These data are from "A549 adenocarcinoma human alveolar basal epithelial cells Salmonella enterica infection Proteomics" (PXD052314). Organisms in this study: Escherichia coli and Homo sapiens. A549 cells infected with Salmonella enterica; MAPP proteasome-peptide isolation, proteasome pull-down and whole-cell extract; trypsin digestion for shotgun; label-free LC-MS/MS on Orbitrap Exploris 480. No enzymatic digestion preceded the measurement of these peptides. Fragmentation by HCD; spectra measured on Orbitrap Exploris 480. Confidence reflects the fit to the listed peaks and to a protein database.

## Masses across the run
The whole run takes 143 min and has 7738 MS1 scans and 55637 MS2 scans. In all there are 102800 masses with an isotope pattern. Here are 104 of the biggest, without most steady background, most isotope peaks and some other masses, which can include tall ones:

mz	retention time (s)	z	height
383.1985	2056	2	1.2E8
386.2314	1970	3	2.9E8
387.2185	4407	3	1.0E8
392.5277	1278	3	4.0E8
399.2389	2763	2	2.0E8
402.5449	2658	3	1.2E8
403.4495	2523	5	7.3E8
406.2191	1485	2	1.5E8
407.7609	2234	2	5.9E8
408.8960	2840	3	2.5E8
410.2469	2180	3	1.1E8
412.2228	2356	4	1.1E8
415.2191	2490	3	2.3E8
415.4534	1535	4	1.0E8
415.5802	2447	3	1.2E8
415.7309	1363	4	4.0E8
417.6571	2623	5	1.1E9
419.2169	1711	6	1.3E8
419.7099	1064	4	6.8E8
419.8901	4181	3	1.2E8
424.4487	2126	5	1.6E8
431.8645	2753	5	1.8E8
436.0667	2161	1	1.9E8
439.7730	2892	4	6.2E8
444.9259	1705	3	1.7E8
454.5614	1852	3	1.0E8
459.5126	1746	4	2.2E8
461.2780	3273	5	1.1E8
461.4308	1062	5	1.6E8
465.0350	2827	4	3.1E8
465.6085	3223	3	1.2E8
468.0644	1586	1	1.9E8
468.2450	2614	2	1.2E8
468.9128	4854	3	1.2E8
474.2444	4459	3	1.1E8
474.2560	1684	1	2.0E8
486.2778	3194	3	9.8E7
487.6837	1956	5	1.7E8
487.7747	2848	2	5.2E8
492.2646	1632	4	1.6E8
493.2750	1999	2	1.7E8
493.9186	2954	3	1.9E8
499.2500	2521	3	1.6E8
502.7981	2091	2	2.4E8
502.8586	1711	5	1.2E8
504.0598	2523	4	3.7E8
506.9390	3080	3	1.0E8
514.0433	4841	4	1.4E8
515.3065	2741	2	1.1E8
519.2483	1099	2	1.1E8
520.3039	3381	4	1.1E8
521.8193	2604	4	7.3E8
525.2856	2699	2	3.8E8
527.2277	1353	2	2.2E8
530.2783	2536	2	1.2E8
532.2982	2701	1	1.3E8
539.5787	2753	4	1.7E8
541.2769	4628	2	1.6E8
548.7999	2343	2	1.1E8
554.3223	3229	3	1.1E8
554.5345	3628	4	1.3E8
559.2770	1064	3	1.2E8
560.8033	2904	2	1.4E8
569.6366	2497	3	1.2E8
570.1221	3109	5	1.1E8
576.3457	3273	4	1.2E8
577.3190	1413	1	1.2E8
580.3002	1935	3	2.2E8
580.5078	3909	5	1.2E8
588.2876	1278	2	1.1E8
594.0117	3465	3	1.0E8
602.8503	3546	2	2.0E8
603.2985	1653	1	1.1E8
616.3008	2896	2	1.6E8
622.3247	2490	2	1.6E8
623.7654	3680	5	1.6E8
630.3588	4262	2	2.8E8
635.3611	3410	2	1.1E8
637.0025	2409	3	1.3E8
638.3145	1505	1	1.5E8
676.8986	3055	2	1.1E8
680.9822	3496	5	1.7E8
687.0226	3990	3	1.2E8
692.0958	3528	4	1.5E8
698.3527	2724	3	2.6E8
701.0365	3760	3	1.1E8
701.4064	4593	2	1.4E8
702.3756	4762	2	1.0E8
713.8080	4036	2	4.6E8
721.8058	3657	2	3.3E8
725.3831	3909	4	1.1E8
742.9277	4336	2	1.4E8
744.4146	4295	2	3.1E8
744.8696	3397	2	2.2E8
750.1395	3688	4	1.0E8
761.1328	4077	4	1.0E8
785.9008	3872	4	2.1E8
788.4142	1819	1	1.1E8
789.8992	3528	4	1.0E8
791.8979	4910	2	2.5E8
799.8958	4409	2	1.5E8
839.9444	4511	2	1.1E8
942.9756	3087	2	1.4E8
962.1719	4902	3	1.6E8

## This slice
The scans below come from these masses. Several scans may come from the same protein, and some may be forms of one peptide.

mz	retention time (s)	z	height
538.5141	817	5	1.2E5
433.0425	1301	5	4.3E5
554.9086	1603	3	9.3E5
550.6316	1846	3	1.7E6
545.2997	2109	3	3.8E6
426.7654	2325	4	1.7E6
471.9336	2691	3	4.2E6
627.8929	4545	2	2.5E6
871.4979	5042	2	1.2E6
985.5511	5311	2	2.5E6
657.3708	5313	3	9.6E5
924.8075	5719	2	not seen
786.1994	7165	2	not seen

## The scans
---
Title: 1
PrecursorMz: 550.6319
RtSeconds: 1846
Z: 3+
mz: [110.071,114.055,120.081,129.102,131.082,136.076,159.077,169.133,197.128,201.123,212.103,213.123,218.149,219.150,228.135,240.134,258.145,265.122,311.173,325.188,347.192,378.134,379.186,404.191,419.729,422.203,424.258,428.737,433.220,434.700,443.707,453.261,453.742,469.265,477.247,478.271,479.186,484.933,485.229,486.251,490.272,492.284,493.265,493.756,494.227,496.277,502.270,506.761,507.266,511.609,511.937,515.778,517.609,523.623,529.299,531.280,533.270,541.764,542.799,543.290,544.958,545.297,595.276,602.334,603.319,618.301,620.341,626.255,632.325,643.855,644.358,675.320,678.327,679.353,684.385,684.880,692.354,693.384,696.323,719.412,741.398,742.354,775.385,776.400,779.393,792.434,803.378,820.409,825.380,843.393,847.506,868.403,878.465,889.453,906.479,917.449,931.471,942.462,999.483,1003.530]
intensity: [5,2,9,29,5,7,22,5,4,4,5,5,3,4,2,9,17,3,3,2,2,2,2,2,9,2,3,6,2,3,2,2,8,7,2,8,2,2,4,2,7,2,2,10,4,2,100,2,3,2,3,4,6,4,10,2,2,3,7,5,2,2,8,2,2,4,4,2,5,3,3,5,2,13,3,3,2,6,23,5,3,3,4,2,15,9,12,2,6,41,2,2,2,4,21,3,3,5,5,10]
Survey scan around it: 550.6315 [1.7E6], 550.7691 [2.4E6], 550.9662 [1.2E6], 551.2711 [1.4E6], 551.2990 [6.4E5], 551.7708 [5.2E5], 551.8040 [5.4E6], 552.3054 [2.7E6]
Sequence: [+42.0106]-AYRGQGQKVQKVM[+15.9949]V (confidence 0.90)
Fragment ions:
803.378 b(7)
529.299 precursor-CH4SO+++
136.076 immonium Y
693.384 b(12)++
675.320 b(6)
719.412 y(6)
201.123 y(2)-CH4SO
620.341 y(5)
618.301 b(5)
515.778 b(9)++
775.385 a(7)
684.880 b(12)-NH3++
507.266 b(9)-NH3++
931.471 b(8)
684.385 b(12)-H2O++
265.122 y(2)
424.258 y(7)++
644.358 b(11)++ M+1
643.855 b(11)++
545.297 precursor-NH3+++ M+1
603.319 y(5)-NH3
506.761 b(9)-H2O++
492.284 y(4)
433.220 b(3)
847.506 y(7)
114.055 b(1)
544.958 precursor-NH3+++

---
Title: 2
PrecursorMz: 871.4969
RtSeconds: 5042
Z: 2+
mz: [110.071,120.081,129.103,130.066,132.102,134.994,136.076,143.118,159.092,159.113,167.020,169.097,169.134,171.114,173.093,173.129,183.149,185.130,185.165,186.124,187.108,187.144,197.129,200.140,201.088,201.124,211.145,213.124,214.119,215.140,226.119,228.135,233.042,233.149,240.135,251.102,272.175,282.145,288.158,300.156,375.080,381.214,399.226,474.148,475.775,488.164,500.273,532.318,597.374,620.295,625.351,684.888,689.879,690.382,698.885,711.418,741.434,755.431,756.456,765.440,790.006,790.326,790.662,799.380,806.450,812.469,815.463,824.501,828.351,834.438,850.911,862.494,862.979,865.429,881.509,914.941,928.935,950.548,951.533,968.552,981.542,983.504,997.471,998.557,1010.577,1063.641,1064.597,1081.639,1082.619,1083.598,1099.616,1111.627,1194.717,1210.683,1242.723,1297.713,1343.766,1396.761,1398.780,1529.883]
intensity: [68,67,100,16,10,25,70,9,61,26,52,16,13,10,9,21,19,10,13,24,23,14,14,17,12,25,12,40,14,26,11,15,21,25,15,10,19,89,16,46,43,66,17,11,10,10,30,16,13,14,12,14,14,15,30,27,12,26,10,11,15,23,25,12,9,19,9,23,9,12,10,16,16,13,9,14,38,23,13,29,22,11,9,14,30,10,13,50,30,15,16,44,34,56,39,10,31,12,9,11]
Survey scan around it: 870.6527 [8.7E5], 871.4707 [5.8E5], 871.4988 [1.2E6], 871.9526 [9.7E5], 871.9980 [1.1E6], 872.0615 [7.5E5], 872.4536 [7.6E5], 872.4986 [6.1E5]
Sequence: [+42.0106]-AVSVTPIRDTKWLTL (confidence 0.99)
Fragment ions:
282.145 b(3)-H2O
381.214 b(4)-H2O
159.092 immonium W
1210.683 b(11)
300.156 b(3)
213.124 b(2)
1242.723 y(10)
1343.766 y(11)
698.885 b(12)++
500.273 b(5)
711.418 internal PIRDTK
755.431 b(13)++
215.140 y(2)-H2O
233.149 y(2)
981.542 b(9)
399.226 b(4)
288.158 internal SVT
532.318 y(4)
862.979 precursor-NH3++
862.494 precursor-H2O++
690.382 b(12)-H2O++ M+1
689.879 b(12)-H2O++
1396.761 b(12)
765.440 y(13)++
1529.883 y(13)
132.102 y(1)
185.130 a(2)

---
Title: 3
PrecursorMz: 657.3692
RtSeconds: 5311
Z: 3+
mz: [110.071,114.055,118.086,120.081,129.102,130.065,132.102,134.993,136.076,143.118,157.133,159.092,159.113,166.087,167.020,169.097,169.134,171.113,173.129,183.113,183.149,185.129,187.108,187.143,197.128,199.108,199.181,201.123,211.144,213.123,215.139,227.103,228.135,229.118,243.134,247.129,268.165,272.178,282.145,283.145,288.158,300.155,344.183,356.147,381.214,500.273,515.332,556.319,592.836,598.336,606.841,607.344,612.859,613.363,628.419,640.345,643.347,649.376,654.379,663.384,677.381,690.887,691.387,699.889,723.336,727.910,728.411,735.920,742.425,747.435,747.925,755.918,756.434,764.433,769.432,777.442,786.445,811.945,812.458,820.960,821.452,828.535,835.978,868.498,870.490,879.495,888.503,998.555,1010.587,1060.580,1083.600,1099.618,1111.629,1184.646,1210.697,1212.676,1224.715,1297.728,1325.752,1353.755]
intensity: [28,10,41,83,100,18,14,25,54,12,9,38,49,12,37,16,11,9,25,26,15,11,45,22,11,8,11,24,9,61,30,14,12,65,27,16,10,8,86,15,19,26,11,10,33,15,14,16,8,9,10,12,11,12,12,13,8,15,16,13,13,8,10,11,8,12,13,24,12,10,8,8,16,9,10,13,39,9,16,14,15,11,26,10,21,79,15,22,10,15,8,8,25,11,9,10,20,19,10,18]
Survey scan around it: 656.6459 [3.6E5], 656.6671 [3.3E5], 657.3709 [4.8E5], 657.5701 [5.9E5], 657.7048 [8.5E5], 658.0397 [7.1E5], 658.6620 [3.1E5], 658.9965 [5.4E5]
Compared with scan 2, this peptide measures about 228.11 Da heavier. Shared peaks include scan 2's b(2), b(3) and b(5). Moved by the same mass, divided by the ion's charge: scan 2's y(13)++ to 879.495 (y(15)++ here).
Sequence: [+42.0106]-AVSVTPIRDTKWLTLEV (confidence 0.99)
Fragment ions:
282.145 b(3)-H2O
879.495 y(15)++
229.118 y(2)-H2O
213.123 b(2)
118.086 y(1)
786.445 y(13)++
159.092 immonium W
381.214 b(4)-H2O
835.978 y(14)++
300.155 b(3)
735.920 y(12)++
870.490 y(15)-H2O++
288.158 internal SVT
247.129 y(2)
500.273 b(5)
777.442 y(13)-H2O++
185.129 a(2)
344.183 internal TLE
114.055 b(1)

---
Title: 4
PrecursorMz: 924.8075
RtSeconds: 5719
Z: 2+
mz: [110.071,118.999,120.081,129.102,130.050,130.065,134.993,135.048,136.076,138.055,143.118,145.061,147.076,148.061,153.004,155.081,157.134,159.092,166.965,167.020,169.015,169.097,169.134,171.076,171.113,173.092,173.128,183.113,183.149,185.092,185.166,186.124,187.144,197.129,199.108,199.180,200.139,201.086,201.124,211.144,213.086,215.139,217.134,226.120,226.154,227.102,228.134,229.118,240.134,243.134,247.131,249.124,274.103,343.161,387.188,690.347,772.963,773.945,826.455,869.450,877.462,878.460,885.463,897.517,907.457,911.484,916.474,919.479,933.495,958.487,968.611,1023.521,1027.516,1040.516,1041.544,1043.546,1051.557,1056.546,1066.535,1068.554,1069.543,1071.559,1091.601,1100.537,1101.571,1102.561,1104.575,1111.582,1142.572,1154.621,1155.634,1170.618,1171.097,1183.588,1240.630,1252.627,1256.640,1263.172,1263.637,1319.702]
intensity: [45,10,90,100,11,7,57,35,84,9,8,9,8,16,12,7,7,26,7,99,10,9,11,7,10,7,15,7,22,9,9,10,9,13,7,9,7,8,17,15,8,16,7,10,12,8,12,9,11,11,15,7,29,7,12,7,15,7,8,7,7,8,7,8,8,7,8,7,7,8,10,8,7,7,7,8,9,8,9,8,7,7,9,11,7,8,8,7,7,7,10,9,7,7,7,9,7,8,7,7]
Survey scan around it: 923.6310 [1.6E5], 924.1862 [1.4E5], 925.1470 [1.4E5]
Sequence: no reliable match

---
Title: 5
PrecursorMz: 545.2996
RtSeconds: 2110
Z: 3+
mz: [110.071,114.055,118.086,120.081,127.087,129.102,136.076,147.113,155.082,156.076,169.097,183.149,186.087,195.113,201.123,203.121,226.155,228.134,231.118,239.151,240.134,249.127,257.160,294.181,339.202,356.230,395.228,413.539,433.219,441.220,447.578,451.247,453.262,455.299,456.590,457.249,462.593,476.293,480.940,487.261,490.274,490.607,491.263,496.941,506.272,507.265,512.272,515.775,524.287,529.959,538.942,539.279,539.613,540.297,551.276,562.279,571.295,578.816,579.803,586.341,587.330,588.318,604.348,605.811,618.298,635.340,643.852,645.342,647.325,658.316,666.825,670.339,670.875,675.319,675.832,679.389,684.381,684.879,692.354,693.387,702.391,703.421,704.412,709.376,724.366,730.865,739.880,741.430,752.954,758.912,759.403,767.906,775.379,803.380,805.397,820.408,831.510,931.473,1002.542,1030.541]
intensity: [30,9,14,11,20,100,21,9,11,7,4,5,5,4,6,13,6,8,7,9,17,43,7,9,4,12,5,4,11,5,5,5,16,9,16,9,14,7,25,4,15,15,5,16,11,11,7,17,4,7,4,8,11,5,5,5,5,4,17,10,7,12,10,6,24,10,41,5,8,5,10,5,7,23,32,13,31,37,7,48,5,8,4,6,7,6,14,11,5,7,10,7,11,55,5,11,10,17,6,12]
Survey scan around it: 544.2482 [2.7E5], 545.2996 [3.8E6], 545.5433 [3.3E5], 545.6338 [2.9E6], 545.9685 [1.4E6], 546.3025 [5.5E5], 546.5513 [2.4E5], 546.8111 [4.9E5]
Relative to scan 1, the neutral mass is about 16.00 Da lighter. Recurring here: that scan's b(3), b(5), b(6), b(7), b(8), b(9)++, b(11)++ and b(12)++. Shifted by that mass: scan 1's y(2) to 249.127, y(4) to 476.293, y(5) to 604.348, y(6) to 703.421, y(7) to 831.510.
Sequence: [+42.0106]-AYRGQGQKVQKVMV (confidence 0.99)
Fragment ions:
803.380 b(7)
693.387 b(12)++
249.127 y(2)
643.852 b(11)++
684.879 b(12)-NH3++
684.381 b(12)-H2O++
618.298 b(5)
675.319 b(6)
136.076 immonium Y
931.473 b(8)
515.775 b(9)++
579.803 b(10)++
453.262 y(12)+++
118.086 y(1)
679.389 y(12)++
356.230 internal QKV
1030.541 b(9)
775.379 a(7)
507.265 b(9)-NH3++
433.219 b(3)
635.340 b(11)-NH3++
831.510 y(7)
604.348 y(5)
114.055 b(1)
455.299 internal VQKV
647.325 a(6)
703.421 y(6)
228.134 internal VQ
257.160 internal QK
670.875 y(12)-NH3++
758.912 b(13)++
231.118 y(2)-H2O
476.293 y(4)
1002.542 a(9)
186.087 internal GQ
571.295 b(10)-NH3++

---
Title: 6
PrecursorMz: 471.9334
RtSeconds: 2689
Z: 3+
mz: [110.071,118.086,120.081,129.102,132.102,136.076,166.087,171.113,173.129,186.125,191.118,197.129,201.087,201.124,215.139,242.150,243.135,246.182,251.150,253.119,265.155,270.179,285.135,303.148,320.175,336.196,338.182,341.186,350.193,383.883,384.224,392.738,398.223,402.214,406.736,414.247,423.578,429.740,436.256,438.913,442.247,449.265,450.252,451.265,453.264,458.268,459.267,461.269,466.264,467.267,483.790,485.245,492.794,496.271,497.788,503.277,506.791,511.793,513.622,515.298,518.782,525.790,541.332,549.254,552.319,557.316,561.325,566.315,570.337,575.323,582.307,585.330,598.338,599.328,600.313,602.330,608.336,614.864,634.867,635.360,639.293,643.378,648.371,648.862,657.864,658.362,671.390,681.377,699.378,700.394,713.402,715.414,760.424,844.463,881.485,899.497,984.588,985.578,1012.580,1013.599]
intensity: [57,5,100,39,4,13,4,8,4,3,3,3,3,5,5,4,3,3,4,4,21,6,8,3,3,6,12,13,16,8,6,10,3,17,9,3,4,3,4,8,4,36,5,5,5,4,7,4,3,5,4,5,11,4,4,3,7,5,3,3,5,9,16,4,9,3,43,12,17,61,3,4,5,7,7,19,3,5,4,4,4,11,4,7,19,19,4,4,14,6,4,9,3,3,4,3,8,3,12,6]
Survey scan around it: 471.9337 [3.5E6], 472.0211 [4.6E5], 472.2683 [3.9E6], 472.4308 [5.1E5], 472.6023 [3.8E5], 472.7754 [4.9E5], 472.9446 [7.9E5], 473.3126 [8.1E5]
Sequence: VGREKELSIHFV (confidence 0.99)
Fragment ions:
120.081 immonium F
575.323 b(10)++
110.071 immonium H
129.102 a(2)
265.155 y(2)
658.362 y(11)++ M+1
602.330 y(5)
657.864 y(11)++
570.337 b(5)
402.214 y(3)
350.193 b(6)++
699.378 b(6)
341.186 b(6)-H2O++
566.315 b(10)-H2O++
338.182 internal SIH
1012.580 b(9)
715.414 y(6)
406.736 b(7)++
984.588 a(9)
438.913 y(11)+++
285.135 internal HF
506.791 b(9)++
648.862 b(11)++
451.265 internal LSIH
118.086 y(1)
201.124 internal LS
450.252 b(8)++
215.139 internal EL-CO
881.485 b(8)-H2O
251.150 internal IH
173.129 internal LS-CO
497.788 b(9)-H2O++
515.298 y(4)
398.223 b(7)-NH3++
320.175 internal SIH-H2O
414.247 internal REK
844.463 y(7)
243.135 internal EL
899.497 b(8)

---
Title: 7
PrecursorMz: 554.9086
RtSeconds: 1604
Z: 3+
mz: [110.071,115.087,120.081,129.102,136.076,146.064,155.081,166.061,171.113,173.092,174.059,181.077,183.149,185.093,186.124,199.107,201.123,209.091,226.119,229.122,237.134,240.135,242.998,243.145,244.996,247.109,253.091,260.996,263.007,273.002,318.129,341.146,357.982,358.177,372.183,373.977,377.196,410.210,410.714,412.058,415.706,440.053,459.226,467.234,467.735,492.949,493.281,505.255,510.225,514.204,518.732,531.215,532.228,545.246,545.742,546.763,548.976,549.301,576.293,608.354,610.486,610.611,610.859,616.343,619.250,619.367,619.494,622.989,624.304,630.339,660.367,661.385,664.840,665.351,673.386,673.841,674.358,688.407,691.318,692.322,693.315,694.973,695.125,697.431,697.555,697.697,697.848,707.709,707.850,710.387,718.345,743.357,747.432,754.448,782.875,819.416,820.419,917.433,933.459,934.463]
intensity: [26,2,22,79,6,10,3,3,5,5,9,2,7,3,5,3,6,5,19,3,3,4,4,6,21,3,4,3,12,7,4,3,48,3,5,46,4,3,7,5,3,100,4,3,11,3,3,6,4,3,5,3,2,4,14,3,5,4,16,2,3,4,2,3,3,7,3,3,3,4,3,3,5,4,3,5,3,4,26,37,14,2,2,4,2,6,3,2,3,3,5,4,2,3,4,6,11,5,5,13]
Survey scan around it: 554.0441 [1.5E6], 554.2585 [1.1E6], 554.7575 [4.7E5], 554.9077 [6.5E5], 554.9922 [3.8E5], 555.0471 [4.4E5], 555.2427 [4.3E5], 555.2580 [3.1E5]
Sequence: no reliable match

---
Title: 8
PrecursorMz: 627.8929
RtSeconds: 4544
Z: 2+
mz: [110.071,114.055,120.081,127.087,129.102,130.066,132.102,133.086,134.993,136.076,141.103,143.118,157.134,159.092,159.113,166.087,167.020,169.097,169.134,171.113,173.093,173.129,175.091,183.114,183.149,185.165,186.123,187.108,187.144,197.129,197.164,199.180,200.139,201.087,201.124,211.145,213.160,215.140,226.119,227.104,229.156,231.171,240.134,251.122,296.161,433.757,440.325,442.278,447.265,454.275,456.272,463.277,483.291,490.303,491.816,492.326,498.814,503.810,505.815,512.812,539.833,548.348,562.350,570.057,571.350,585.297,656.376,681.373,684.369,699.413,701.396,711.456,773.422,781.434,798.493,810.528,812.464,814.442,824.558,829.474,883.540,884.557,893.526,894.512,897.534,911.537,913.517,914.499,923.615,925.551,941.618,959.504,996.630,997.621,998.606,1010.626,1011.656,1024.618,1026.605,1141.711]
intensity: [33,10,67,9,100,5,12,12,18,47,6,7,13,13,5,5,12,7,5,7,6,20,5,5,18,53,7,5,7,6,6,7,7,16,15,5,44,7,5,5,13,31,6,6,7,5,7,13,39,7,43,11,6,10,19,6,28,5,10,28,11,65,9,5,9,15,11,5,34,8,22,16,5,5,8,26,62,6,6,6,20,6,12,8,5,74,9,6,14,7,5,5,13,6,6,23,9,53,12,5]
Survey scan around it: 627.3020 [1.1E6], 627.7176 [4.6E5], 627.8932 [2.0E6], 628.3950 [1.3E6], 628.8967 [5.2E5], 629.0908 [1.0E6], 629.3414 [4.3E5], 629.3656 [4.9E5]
Sequence: [+42.0106]-ASLDRVKVLVL (confidence 0.99)
Fragment ions:
911.537 b(8)
812.464 b(7)
1024.618 b(9)
213.160 y(2)-H2O
456.272 b(8)++
447.265 b(8)-H2O++
684.369 b(6)
231.171 y(2)
512.812 b(9)++
883.540 a(8)
201.087 b(2)
585.297 b(5)
893.526 b(8)-H2O
132.102 y(1)
656.376 a(6)
114.055 b(1)
562.350 b(10)++
894.512 b(8)-NH3
440.325 internal VKVL
296.161 b(3)-H2O
173.093 a(2)
503.810 b(9)-H2O++
941.618 y(8)

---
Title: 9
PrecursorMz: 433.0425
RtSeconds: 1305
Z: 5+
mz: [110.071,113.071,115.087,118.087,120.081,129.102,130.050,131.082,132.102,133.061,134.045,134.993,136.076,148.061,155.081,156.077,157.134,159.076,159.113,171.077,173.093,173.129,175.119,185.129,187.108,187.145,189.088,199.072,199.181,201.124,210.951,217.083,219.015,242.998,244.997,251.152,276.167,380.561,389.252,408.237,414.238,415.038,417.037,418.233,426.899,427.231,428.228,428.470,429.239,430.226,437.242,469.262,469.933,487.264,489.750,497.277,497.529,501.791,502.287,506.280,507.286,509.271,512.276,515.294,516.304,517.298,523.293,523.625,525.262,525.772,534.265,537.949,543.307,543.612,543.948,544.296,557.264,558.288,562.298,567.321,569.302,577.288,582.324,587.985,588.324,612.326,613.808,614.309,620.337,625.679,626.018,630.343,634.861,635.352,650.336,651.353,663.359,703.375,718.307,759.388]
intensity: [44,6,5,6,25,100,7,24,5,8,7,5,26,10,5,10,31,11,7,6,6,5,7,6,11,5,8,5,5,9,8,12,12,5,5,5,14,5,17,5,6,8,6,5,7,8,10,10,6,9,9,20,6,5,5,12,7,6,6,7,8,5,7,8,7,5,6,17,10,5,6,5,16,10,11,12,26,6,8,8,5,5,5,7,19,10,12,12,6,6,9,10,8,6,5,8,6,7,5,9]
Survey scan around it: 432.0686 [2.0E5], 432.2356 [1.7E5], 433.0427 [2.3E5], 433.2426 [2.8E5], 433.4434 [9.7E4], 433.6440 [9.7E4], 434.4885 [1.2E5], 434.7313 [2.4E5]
Sequence: GTKLDQIHETKRHEVLTR (confidence 0.95)
Fragment ions:
110.071 immonium H
131.082 a(2)
469.262 y(11)+++
389.252 y(3)
276.167 y(2)
497.277 b(5)-H2O
159.076 b(2)
626.018 y(15)+++ M+1
634.861 y(10)++
175.119 y(1)
587.985 y(14)+++
625.679 y(15)+++
469.933 b(12)+++
380.561 y(9)+++

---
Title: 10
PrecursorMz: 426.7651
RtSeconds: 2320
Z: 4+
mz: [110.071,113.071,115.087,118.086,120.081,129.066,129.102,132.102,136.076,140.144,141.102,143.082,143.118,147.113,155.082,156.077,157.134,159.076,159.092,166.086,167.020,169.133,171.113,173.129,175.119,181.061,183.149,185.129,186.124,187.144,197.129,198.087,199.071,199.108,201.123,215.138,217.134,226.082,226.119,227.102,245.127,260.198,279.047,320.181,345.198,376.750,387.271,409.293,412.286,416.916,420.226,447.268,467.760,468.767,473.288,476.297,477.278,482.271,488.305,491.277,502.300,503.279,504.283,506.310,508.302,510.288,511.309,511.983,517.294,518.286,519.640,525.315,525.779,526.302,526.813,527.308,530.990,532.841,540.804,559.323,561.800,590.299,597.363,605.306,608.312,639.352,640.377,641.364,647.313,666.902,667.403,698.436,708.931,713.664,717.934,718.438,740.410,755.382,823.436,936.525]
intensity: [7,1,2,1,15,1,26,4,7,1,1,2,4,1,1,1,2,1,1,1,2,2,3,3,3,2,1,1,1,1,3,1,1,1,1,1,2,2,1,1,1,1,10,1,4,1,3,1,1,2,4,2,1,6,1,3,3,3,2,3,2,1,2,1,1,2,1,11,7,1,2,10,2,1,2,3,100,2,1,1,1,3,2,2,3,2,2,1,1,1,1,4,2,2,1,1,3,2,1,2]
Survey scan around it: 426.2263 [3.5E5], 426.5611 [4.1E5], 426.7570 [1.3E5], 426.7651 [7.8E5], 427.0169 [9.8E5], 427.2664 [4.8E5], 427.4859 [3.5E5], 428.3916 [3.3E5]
Sequence: no reliable match

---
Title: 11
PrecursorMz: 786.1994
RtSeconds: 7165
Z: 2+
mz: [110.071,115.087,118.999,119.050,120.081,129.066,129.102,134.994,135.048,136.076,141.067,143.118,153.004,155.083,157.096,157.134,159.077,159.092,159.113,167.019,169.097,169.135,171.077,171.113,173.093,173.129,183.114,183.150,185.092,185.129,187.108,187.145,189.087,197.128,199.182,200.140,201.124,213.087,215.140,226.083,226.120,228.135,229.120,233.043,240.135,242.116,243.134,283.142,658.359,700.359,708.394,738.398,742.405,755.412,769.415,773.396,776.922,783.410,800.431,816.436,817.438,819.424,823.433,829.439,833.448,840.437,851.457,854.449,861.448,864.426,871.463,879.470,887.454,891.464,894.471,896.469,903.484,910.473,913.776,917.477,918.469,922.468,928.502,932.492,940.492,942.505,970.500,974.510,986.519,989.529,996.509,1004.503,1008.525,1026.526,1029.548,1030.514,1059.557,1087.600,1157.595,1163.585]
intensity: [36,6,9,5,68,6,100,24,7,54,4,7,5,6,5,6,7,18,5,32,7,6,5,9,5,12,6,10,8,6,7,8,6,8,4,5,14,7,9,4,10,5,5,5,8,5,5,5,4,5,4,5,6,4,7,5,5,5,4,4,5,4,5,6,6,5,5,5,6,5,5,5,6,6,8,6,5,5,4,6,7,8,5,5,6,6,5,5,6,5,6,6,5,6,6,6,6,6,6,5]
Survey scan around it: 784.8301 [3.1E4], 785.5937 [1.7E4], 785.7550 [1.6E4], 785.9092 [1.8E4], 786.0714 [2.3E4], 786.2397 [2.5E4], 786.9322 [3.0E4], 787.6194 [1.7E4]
Sequence: none found

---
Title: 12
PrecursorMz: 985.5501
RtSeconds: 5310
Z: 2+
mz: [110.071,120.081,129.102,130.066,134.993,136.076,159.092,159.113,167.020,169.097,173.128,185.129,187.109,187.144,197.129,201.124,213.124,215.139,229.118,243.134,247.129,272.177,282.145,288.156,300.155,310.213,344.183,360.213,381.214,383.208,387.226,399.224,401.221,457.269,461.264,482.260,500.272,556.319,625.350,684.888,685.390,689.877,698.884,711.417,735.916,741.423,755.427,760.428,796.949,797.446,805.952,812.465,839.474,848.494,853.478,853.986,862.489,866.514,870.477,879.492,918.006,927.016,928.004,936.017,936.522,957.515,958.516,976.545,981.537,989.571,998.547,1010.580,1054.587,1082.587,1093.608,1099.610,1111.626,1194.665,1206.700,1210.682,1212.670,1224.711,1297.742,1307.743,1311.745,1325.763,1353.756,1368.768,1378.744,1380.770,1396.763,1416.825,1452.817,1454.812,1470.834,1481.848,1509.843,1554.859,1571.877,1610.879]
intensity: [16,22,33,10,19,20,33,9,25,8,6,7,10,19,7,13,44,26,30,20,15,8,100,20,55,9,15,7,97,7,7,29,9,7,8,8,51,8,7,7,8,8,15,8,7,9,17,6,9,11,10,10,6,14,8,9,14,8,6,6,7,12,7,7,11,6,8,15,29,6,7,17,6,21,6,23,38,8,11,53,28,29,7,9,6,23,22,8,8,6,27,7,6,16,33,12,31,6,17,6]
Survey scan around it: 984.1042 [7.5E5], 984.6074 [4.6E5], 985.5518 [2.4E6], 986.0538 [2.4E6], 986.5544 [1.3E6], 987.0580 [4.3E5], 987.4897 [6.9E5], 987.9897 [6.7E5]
Same neutral mass as scan 3, at another charge and at about the same time. Recurring here: scan 3's b(2), b(3), b(5), y(2), y(12)++ and y(15)++.
Sequence: [+42.0106]-AVSVTPIRDTKWLTLEV (confidence 0.99)
Fragment ions:
282.145 b(3)-H2O
381.214 b(4)-H2O
300.155 b(3)
1210.682 b(11)
500.272 b(5)
213.124 b(2)
159.092 immonium W
1470.834 y(12)
1509.843 b(13)
229.118 y(2)-H2O
981.537 b(9)
399.224 b(4)
1396.763 b(12)
215.139 internal LT
1082.587 b(10)
243.134 internal LE
288.156 internal SVT
187.144 internal LT-CO
755.427 b(13)++
1571.877 y(13)
698.884 b(12)++
976.545 precursor-H2O++
247.129 y(2)
344.183 internal TLE
862.489 b(15)++
848.494 b(8)-H2O
201.124 internal VT
927.016 b(16)++
1481.848 a(13)
797.446 b(14)-H2O++ M+1
187.109 internal VS
805.952 b(14)++
853.986 b(15)-NH3++
796.949 b(14)-H2O++
159.113 internal VS-CO
401.221 internal WLT
169.097 internal VS-H2O
689.877 b(12)-H2O++
482.260 b(5)-H2O
1368.768 a(12)
711.417 internal PIRDTK
853.478 b(15)-H2O++
866.514 b(8)
1378.744 b(12)-H2O
461.264 y(4)
918.006 b(16)-H2O++
360.213 y(3)
387.226 internal VSVT
457.269 internal LTLE
197.129 internal LT-H2O
735.916 y(12)++
383.208 internal WLT-H2O
185.129 a(2)
1054.587 a(10)
1452.817 y(12)-H2O
879.492 y(15)++
1554.859 y(13)-NH3
173.128 internal VT-CO
760.428 y(6)
1610.879 b(14)
989.571 y(8)

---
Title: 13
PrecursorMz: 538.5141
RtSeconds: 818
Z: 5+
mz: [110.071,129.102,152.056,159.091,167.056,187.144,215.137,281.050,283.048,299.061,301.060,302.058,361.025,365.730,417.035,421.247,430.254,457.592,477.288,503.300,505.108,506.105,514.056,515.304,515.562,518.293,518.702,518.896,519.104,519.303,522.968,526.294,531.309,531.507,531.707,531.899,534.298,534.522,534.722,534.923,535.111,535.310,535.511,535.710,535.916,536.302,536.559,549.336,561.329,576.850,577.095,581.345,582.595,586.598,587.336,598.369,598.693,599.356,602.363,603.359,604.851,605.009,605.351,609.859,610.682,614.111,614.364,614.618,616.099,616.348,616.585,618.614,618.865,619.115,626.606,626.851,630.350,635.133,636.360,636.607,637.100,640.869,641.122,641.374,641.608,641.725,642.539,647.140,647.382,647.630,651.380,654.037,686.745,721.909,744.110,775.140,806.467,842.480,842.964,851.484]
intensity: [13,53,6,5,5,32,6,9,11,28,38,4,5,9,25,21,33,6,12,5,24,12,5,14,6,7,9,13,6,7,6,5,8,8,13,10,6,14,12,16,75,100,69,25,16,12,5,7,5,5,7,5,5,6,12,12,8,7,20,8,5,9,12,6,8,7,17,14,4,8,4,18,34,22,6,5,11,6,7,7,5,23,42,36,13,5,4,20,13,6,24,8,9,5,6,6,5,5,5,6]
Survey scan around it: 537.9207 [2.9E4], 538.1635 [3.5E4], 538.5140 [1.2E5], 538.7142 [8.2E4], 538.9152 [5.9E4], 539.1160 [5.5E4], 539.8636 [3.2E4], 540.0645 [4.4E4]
Sequence: KGSWATHKLLHKKAKDEKAKREV (confidence 0.90)
Fragment ions:
535.310 precursor-NH3^5 M+1
535.111 precursor-NH3^5
535.511 precursor-NH3^5 M+2
430.254 y(7)++
535.710 precursor-NH3^5 M+3
651.380 y(11)++
421.247 y(7)-H2O++
602.363 y(5)
110.071 immonium H
587.336 y(10)++
477.288 y(12)+++
598.369 y(15)+++
630.350 b(11)++
686.745 y(17)+++
365.730 y(6)++
610.682 b(16)+++
522.968 y(13)+++
744.110 y(19)+++
159.091 immonium W
842.480 y(7)-NH3

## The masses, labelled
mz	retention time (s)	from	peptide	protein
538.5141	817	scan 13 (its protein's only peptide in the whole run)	KGSWATHKLLHKKAKDEKAKREV	METAP1 (rests on one peptide)
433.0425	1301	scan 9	GTKLDQIHETKRHEVLTR	RABL3
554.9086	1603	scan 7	unknown	-
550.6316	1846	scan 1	[+42.0106]-AYRGQGQKVQKVM[+15.9949]V	SNRPE
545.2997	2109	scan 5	[+42.0106]-AYRGQGQKVQKVMV	SNRPE
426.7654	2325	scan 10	unknown	-
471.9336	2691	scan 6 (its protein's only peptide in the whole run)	VGREKELSIHFV	MAT2B (rests on one peptide)
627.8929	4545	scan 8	[+42.0106]-ASLDRVKVLVL	RABL3
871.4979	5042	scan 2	[+42.0106]-AVSVTPIRDTKWLTL	MBNL1
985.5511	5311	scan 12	[+42.0106]-AVSVTPIRDTKWLTLEV	MBNL1
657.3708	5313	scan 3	[+42.0106]-AVSVTPIRDTKWLTLEV	MBNL1
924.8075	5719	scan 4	unknown	-
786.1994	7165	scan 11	unknown	-

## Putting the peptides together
- Scans 2, 3 and 12: 2 peptides of Muscleblind-like protein 1 (MBNL1, Q9NR56). These scans cover residues 2-18 of its 388 residues.
- Scans 8 and 9: 2 peptides of Rab-like protein 3 (RABL3, Q5HYI8). These scans cover residues 2-12 and 146-163 of its 236 residues.